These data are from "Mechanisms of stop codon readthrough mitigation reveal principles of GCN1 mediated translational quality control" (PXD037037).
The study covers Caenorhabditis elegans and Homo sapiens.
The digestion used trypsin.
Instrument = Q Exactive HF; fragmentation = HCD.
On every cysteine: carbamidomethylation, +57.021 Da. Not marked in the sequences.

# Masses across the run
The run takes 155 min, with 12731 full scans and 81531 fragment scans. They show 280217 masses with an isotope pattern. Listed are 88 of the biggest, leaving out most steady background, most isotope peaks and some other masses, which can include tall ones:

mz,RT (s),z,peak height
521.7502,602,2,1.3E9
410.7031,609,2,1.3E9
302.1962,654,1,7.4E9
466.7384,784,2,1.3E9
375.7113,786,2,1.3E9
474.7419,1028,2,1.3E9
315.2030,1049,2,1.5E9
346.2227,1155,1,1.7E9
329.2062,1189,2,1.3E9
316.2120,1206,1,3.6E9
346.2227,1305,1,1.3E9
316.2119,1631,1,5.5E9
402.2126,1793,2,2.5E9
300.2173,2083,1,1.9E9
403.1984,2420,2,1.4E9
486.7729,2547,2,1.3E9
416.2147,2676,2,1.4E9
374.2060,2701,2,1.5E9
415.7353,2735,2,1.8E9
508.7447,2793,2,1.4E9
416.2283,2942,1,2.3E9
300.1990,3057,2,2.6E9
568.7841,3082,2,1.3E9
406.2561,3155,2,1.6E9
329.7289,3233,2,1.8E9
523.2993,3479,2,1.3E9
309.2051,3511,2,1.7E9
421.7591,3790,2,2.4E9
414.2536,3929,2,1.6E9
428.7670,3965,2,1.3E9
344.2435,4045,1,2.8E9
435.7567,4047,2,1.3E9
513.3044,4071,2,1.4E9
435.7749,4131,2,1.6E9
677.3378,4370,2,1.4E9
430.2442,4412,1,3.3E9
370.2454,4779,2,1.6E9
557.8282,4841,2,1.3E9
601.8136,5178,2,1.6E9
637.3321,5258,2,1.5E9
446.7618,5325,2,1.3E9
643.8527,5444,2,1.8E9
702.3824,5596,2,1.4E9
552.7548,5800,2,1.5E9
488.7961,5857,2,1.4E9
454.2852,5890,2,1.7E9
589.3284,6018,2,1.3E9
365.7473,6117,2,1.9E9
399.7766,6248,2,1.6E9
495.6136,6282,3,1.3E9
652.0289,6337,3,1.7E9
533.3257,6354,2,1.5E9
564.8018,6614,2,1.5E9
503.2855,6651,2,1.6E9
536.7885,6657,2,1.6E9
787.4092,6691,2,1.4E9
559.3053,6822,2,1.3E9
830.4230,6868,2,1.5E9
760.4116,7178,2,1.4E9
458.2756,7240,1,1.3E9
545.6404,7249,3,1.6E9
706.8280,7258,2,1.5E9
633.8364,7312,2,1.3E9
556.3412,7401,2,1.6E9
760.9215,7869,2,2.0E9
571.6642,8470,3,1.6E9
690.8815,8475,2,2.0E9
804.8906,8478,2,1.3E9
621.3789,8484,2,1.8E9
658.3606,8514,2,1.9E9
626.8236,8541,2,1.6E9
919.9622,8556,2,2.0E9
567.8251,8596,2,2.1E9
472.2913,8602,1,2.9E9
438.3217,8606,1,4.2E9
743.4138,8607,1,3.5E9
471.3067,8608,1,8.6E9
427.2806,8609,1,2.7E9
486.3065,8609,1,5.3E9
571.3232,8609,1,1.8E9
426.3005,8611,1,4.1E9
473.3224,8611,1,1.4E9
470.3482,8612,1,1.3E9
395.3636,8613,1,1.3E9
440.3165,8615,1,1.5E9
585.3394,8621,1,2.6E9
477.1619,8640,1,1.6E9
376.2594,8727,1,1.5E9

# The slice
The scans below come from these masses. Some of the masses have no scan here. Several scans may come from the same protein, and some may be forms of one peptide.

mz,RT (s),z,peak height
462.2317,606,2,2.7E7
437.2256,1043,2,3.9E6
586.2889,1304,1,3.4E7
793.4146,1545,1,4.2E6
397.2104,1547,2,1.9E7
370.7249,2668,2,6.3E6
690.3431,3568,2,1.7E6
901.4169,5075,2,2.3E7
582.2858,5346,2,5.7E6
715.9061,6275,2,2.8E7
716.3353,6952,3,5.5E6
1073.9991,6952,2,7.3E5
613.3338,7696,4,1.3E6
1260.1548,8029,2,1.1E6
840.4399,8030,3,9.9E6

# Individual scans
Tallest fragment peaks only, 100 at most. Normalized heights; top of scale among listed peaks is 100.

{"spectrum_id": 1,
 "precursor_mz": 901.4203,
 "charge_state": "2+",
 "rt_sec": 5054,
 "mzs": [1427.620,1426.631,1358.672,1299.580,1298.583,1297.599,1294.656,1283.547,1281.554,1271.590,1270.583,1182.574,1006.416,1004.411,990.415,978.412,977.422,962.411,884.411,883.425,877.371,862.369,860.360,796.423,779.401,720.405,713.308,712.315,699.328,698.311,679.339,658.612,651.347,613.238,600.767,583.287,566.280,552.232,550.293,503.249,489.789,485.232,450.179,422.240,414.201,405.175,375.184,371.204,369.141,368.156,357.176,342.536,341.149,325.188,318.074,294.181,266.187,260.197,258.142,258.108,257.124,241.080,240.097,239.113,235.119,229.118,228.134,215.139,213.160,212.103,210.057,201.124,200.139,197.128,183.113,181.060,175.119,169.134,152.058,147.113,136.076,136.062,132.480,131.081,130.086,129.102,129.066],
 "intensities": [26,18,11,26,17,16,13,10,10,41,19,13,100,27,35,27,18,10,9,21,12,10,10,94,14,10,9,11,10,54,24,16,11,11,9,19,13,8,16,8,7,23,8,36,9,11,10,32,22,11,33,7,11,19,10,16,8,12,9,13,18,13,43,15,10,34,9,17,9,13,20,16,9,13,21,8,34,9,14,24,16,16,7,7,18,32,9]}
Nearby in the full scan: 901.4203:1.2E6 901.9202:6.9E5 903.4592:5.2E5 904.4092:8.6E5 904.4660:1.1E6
What it could be: no peptide assigned

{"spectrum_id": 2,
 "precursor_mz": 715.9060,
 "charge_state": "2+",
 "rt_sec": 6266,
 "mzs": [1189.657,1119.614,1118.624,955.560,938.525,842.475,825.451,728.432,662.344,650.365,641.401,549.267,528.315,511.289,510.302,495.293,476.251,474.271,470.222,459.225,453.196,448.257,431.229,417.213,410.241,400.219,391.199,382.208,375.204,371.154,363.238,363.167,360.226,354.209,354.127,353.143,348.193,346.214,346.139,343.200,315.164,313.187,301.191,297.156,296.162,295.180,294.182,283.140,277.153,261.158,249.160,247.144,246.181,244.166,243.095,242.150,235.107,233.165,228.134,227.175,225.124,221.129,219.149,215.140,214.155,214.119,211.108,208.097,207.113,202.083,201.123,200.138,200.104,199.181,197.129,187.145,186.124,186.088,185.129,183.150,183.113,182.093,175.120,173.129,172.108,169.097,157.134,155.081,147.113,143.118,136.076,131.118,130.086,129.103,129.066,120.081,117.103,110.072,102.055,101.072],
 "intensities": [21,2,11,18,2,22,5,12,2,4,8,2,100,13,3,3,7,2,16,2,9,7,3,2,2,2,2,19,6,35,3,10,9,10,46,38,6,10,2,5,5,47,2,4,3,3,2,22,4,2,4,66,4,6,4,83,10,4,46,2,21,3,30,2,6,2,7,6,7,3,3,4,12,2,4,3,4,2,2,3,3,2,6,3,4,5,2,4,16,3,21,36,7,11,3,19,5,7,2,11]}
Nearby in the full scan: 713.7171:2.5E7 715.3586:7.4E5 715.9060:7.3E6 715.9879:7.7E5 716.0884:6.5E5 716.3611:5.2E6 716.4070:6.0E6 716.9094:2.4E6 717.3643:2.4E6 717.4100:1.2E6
What it could be:
* IQAYLNSLPANVK 99%
From: SXP/RAL-2 family protein Ani s 5-like cation-binding domain-containing protein (srlf-1, Q17698)
Identified fragments:
y1 147.11
y2 246.18
y3 360.23
y5 528.32
y6 641.40
y7 728.43
y8 842.48
y9 955.56
y10 1118.62
y11 1189.66
b2 242.15
b3 313.19
b4 476.25
y1-H2O 129.10
y1-NH3 130.09
y3-NH3 343.20
y5-NH3 511.29
y8-NH3 825.45
y9-NH3 938.53
b2-NH3 225.12
b3-H2O 295.18
b3-NH3 296.16
b4-NH3 459.23
a2 214.16
a4 448.26
int. PA 169.10
int. QA-CO 172.11
int. SL-CO 173.13
int. SL-H2O 183.11
int. AN 186.09
int. NV-CO 186.12
int. QA 200.10
int. LN-CO 200.14
int. SL 201.12
int. NS 202.08
int. AY-CO 207.11
int. NV 214.12
int. LN 228.13
int. AY 235.11
int. YL-CO 249.16
int. YL 277.15
int. PAN 283.14
int. LNS-H2O 297.16
int. LNS 315.16
int. AYL 348.19
int. QAY 363.17
int. PANV 382.21
int. YLN 391.20
imm Q 101.07
imm Y 136.08

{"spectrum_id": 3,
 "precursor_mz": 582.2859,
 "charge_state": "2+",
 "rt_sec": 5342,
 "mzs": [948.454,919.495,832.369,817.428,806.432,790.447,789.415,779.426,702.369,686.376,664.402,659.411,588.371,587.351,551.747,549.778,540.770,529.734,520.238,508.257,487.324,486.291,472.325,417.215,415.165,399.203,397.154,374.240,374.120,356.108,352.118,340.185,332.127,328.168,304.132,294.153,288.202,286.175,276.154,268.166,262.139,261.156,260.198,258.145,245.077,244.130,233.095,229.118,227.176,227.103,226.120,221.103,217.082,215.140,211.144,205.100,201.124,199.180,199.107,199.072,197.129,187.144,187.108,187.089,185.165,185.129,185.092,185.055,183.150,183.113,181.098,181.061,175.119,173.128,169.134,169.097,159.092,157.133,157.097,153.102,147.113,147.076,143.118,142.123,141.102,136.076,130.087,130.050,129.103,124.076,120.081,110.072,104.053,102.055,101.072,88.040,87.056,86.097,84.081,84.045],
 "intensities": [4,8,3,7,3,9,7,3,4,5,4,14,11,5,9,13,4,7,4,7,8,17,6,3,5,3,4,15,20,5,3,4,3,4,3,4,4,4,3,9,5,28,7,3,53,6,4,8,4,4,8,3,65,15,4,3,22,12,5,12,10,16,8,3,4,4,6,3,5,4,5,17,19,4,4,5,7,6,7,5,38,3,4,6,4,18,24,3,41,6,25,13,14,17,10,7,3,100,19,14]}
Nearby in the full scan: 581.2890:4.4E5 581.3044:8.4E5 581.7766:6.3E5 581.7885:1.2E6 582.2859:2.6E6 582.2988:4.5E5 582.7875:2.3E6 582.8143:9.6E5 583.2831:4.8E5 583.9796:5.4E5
What it could be:
* DEEMATLLNK 99%
From: Phenylalanine--tRNA ligase beta subunit (fars-3, Q19713)
Identified fragments:
y1 147.11
y2 261.16
y3 374.24
y4 487.32
y5 588.37
y6 659.41
y7 790.45
y8 919.50
b2 245.08
b3 374.12
y1-H2O 129.10
y1-NH3 130.09
y2-NH3 244.13
y5-NH3++ 286.18
b3-H2O 356.11
a1 88.04
a2 217.08
int. TL-CO 187.14
int. TL-H2O 197.13
int. LL-CO 199.18
int. TL 215.14
int. LL 227.18
int. MAT 304.13
int. EMA 332.13
int. MATL 417.22
imm E-H2O 84.05
imm K-NH3 84.08
imm L/I 86.10
imm N 87.06
imm E 102.06
imm M 104.05

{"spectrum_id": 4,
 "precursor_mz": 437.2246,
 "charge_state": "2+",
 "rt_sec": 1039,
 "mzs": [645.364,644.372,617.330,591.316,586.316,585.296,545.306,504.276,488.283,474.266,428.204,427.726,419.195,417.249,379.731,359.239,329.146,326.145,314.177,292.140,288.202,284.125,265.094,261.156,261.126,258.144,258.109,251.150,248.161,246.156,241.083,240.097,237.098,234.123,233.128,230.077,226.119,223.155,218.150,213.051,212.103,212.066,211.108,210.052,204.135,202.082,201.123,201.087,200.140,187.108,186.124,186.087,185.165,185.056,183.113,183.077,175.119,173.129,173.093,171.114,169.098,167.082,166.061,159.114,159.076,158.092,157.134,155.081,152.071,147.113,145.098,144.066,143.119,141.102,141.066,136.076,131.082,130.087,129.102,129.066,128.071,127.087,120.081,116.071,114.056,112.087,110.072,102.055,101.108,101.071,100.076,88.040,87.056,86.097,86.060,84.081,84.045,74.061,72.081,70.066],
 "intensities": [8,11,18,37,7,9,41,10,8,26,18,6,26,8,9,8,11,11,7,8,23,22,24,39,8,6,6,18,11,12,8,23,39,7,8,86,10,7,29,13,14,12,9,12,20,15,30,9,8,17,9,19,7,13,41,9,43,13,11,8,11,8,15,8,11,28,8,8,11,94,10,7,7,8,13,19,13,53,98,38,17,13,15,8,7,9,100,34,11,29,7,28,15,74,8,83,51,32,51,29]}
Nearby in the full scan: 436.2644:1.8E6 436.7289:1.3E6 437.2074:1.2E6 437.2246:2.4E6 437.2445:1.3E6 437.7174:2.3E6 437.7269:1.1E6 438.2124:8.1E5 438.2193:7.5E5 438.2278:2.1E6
What it could be:
* DNVAGGVGGK 90%
From: Uncharacterized protein (B0205.10, O61747)
Identified fragments:
y1 147.11
y2 204.14
y3 261.16
y5 417.25
y6 474.27
y7 545.31
y8 644.37
b2 230.08
b3 329.15
y1-H2O 129.10
y1-NH3 130.09
y2-H2O 186.12
y2-NH3 187.11
y8-NH3++ 314.18
b2-H2O 212.07
b2-NH3 213.05
a1 88.04
a2 202.08
int. AGG 186.09
imm V 72.08
imm K-NH3 84.08
imm N 87.06
imm K 101.11

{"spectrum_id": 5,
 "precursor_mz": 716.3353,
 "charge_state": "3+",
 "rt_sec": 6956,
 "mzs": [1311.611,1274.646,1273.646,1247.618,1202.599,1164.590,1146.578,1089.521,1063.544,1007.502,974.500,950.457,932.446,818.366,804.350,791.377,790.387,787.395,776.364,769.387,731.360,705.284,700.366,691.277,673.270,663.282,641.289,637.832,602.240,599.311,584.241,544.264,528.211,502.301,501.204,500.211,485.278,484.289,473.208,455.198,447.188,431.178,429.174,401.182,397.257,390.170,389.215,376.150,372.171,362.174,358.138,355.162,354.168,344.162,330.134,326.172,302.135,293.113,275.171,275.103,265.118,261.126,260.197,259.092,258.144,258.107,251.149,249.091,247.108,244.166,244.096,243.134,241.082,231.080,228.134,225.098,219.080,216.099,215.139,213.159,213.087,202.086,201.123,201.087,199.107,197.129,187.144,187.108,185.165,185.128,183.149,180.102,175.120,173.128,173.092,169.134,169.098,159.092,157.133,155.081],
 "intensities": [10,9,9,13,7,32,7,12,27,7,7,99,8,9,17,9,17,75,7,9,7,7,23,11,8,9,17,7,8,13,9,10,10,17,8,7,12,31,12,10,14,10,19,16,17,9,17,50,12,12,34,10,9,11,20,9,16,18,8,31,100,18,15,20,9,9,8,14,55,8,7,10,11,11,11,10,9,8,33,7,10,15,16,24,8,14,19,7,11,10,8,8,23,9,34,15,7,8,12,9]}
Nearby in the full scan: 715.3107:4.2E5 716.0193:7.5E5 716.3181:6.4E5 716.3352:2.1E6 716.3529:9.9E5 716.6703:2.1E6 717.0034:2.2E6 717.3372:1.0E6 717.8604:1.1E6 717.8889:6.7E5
What it could be:
* EYTAEELM(ox)TLYSTDSHLK 99%
From: Phenylalanine--tRNA ligase beta subunit (fars-3, Q19713)
Identified fragments:
y2 260.20
y3 397.26
y4 484.29
y5 599.31
y6 700.37
y7 787.40
y8 950.46
y9 1063.54
y10 1164.59
y11 1311.61
b2 293.11
y7-H2O 769.39
y8-H2O 932.45
y10-H2O 1146.58
b2-H2O 275.10
b3-H2O 376.15
b4-H2O 447.19
b7-H2O 818.37
a2 265.12
int. TAE 302.14
int. LM(ox)T-H2O 344.16
int. LM(ox)T 362.17
int. ELM(ox) 390.17
int. TAEE 431.18

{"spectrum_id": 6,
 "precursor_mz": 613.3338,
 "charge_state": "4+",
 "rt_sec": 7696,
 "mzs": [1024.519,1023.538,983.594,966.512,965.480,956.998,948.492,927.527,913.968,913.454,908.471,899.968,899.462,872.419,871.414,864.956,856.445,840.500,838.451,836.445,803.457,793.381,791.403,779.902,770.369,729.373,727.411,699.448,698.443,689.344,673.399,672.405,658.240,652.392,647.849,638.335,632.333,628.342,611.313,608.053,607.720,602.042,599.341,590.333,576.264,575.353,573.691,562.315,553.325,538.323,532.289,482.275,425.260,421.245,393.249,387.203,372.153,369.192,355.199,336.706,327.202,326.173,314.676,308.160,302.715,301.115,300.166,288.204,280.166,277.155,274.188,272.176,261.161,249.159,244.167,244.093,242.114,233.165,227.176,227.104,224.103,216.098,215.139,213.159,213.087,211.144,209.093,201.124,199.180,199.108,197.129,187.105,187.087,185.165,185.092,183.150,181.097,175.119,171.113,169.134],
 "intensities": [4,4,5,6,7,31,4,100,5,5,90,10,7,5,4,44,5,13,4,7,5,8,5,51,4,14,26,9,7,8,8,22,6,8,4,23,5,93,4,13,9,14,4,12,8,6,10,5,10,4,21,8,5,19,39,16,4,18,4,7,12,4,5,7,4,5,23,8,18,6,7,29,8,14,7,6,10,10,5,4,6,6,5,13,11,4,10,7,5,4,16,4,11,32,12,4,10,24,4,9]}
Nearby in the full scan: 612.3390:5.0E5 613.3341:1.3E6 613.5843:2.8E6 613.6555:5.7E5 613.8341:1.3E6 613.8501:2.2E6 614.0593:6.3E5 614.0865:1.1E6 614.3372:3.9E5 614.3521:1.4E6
What it could be:
* EPVIVPSGITYDREEIVQHLR 99%
From: E3 ubiquitin-protein ligase CHIP (chn-1, G5ECY6)
Identified fragments:
y1 175.12
y2 288.20
y3 425.26
y4 553.33
y5 652.39
y9++ 590.33
y10++ 647.85
y11++ 729.37
y12++ 779.90
y13++ 836.45
y14++ 864.96
y15++ 908.47
y16++ 957.00
y16+++ 638.34
b2 227.10
b3 326.17
b5 538.32
b16++ 899.97
y14-NH3++ 856.45
y15-H2O++ 899.46
y16-NH3++ 948.49
b2-H2O 209.09
b3-H2O 308.16
b4-H2O 421.25
a2 199.11
int. PSG-H2O 224.10
int. PSG 242.11
int. PSGI 355.20
Probably mixed in: LWSLVPQEVR [z=2] - y2 274.19, b3 387.20, y5 628.34, y6 727.41, y7 840.50, y8 927.53

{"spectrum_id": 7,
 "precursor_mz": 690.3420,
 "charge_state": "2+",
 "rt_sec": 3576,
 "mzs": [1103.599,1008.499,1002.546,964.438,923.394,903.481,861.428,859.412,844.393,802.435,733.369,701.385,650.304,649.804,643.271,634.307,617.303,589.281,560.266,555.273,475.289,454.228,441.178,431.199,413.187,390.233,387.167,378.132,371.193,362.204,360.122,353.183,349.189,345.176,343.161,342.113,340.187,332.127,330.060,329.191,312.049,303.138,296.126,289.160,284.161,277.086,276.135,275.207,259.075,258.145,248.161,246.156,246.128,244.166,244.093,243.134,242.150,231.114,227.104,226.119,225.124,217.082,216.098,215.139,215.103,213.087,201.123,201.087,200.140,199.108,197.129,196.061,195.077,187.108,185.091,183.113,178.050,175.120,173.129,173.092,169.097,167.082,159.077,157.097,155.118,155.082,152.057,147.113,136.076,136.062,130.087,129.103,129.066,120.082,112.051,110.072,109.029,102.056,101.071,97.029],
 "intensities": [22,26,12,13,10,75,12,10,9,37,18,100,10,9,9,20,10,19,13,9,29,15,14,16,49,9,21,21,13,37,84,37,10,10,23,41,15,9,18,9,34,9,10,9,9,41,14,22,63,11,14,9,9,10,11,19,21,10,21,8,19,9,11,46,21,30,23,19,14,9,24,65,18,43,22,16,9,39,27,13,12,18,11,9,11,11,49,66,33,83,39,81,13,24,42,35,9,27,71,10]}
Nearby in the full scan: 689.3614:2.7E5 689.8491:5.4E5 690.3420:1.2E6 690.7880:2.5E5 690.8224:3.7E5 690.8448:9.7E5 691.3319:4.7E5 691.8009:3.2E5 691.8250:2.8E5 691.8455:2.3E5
What it could be:
* EM(ox)TVTTPEINTK 99%
From: Phenylalanine--tRNA ligase beta subunit (fars-3, Q19713)
Identified fragments:
y1 147.11
y2 248.16
y3 362.20
y4 475.29
y6 701.39
y7 802.44
y8 903.48
y9 1002.55
y10 1103.60
b2 277.09
b3 378.13
y1-H2O 129.10
y1-NH3 130.09
y3-NH3 345.18
y11-NH3++ 617.30
b2-CH4SO 213.09
b2-H2O 259.08
b3-H2O 360.12
a1 102.06
int. PEI 340.19
int. PEIN 454.23
Probably mixed in: ELQFQVDEDKK [z=2] - b2 243.13, y2 275.21, b3 371.19, y3 390.23, y5 634.31, y7 861.43, y8 1008.50

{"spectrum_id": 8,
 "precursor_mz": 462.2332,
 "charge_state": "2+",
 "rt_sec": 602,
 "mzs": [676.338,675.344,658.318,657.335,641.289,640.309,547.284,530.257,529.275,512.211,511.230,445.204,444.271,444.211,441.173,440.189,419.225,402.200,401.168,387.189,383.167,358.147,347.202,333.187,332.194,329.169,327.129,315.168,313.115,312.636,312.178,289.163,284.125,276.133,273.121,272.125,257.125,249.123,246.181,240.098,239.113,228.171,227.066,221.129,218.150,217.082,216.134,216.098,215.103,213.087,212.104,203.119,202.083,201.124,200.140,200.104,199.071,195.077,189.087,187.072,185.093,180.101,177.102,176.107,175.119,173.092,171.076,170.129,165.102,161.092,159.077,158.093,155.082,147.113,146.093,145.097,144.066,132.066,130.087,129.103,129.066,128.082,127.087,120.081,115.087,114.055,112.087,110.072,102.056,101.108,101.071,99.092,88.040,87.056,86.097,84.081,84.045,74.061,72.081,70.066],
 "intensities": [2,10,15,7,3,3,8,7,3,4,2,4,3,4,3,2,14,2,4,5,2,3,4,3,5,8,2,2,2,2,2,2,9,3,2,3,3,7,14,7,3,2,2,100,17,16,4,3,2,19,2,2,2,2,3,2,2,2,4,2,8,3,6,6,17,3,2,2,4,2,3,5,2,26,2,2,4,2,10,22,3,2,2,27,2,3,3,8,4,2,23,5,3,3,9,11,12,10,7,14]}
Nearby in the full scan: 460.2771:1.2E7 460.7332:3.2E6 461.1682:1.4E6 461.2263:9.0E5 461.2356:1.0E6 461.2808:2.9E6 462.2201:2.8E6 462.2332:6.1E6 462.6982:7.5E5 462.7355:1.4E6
What it could be:
* TFQQSNAK 99%
From: Thioredoxin domain-containing protein (txdc-12.1, Q9NA78)
Identified fragments:
y1 147.11
y2 218.15
y3 332.19
y4 419.23
y5 547.28
y6 675.34
b2 249.12
y1-H2O 129.10
y1-NH3 130.09
y2-H2O 200.14
y2-NH3 201.12
y3-NH3 315.17
y4-NH3 402.20
y5-H2O 529.28
y5-NH3 530.26
y6-H2O 657.34
y6-NH3 658.32
y6-H2O++ 329.17
a1 74.06
a2 221.13
int. SN 202.08
int. QS 216.10
int. QQ 257.13
int. SNA 273.12
int. FQ 276.13
imm Q-NH3 84.05
imm K-NH3 84.08
imm N 87.06
imm Q 101.07
imm K 101.11
imm F 120.08

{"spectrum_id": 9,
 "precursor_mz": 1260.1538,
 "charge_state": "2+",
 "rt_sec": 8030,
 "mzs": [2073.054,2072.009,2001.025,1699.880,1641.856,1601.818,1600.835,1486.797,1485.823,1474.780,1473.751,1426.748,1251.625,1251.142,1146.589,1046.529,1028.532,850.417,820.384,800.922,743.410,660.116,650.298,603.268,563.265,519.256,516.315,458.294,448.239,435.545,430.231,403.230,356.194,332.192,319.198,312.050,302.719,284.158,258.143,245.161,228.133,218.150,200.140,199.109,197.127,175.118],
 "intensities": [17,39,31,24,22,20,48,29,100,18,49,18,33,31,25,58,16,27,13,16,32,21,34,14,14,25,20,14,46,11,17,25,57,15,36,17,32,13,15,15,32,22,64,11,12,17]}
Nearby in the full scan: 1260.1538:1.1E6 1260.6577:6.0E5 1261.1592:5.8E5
What it could be:
* NIQYTAEVN(deam)GRLIPVSISDETAK 99%
From: Translocon-associated protein subunit delta (trap-4, Q9U238)
Identified fragments:
y2 218.15
y3 319.20
y4 448.24
y5 563.27
y6 650.30
y8 850.42
y10 1046.53
y14 1485.82
y14++ 743.41
y15 1600.84
y15++ 800.92
y19 2001.03
y21++ 1146.59
b2 228.13
b3 356.19
b4 519.26
b7 820.38
b13 1473.75
y4-H2O 430.23
y10-H2O 1028.53
b5-NH3 603.27
a2 200.14
precursor-H2O++ 1251.14
precursor-NH3++ 1251.63
int. PV 197.13
int. PVS 284.16

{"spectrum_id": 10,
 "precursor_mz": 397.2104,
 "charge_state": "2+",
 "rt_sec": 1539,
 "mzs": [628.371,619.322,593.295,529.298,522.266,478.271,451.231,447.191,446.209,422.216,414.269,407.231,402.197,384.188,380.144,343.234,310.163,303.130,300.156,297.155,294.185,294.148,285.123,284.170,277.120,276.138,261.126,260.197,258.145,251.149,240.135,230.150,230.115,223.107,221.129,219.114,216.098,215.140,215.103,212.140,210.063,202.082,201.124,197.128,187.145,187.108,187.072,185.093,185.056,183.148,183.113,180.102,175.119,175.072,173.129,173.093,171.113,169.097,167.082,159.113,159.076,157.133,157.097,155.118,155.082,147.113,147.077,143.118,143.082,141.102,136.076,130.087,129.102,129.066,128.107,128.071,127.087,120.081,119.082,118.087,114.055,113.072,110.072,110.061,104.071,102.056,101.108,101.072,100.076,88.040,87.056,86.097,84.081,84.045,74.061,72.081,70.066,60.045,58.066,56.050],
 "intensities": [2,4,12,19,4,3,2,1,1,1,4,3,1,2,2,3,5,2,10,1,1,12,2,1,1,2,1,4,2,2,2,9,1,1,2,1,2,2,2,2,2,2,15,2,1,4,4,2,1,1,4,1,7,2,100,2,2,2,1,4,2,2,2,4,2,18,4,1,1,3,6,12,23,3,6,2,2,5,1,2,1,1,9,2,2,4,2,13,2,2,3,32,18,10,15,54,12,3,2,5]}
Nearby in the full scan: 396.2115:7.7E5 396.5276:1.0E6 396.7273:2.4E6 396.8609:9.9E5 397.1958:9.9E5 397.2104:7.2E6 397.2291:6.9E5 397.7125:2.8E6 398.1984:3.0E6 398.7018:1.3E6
What it could be:
* TVAN(deam)M(ox)IK 98%
From: Skp1-related protein (skr-1, G5ECU1) (or a close relative)
Identified fragments:
y1 147.11
y2 260.20
y3 407.23
y4 522.27
y5 593.30
y5++ 297.16
b2 201.12
y1-H2O 129.10
y1-NH3 130.09
y3-CH4SO 343.23
y5-CH4SO 529.30
y6-CH4SO 628.37
b2-H2O 183.11
a1 74.06
a2 173.13
int. VA-CO 143.12
int. AN(deam)-CO 159.08
int. VA 171.11
int. AN(deam) 187.07
int. M(ox)I 261.13
int. AN(deam)M(ox)I 447.19
imm V 72.08
imm K-NH3 84.08
imm L/I 86.10
imm K 101.11

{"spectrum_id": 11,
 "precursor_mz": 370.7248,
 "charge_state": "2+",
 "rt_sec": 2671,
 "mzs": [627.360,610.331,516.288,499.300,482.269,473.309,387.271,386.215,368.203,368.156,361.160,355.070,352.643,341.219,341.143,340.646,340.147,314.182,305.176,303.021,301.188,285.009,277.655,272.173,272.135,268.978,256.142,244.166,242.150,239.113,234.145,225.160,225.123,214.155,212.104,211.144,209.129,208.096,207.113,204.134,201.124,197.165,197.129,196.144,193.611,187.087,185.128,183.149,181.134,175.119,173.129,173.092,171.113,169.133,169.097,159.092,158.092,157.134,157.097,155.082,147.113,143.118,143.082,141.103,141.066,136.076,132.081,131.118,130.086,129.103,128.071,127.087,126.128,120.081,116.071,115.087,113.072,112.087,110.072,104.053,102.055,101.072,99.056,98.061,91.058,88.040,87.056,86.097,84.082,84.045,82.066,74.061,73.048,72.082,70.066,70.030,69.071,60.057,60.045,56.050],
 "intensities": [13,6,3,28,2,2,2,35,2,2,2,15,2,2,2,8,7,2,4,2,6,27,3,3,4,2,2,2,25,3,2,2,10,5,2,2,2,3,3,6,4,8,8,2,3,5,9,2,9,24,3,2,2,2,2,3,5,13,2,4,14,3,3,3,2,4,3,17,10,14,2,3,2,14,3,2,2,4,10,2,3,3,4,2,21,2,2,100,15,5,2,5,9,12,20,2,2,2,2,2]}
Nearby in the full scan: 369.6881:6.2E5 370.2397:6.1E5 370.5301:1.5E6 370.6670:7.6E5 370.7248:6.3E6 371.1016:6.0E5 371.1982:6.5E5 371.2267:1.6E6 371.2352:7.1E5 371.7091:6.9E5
What it could be:
* IGAVQPR 95%
From: Nuclear hormone receptor family member nhr-71 (nhr-71, Q9GTD4)
Identified fragments:
y1 175.12
y2 272.17
y4 499.30
y6 627.36
y6++ 314.18
b2 171.11
b3 242.15
b4 341.22
y1-NH3 158.09
y4-NH3 482.27
y6-NH3 610.33
a2 143.12
a3 214.16
imm P 70.07
imm V 72.08
imm Q-NH3 84.05
imm L/I 86.10
imm Q 101.07
imm R-NH3 112.09

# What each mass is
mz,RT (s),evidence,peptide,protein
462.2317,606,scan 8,TFQQSNAK,txdc-12.1
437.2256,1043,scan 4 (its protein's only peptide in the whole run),DNVAGGVGGK,Uncharacterized protein (O61747) (rests on one peptide)
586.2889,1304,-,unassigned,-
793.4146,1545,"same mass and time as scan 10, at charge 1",TVAN(deam)M(ox)IK,skr-1 (or a close relative)
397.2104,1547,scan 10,TVAN(deam)M(ox)IK,skr-1 (or a close relative)
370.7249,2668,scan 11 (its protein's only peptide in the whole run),IGAVQPR,nhr-71 (rests on one peptide)
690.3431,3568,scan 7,EM(ox)TVTTPEINTK,fars-3
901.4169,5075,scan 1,unassigned,-
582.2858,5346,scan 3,DEEMATLLNK,fars-3
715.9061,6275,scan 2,IQAYLNSLPANVK,srlf-1
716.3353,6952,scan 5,EYTAEELM(ox)TLYSTDSHLK,fars-3
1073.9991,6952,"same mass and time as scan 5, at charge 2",EYTAEELM(ox)TLYSTDSHLK,fars-3
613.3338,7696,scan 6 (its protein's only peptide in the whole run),EPVIVPSGITYDREEIVQHLR,chn-1 (rests on one peptide)
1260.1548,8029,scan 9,NIQYTAEVN(deam)GRLIPVSISDETAK,trap-4
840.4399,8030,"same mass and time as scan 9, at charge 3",NIQYTAEVN(deam)GRLIPVSISDETAK,trap-4

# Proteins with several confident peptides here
- Scans 3, 5 and 7: 3 peptides of Phenylalanine--tRNA ligase beta subunit (fars-3, Q19713). These scans cover residues 192-209, 308-319 and 326-335 of its 591 residues.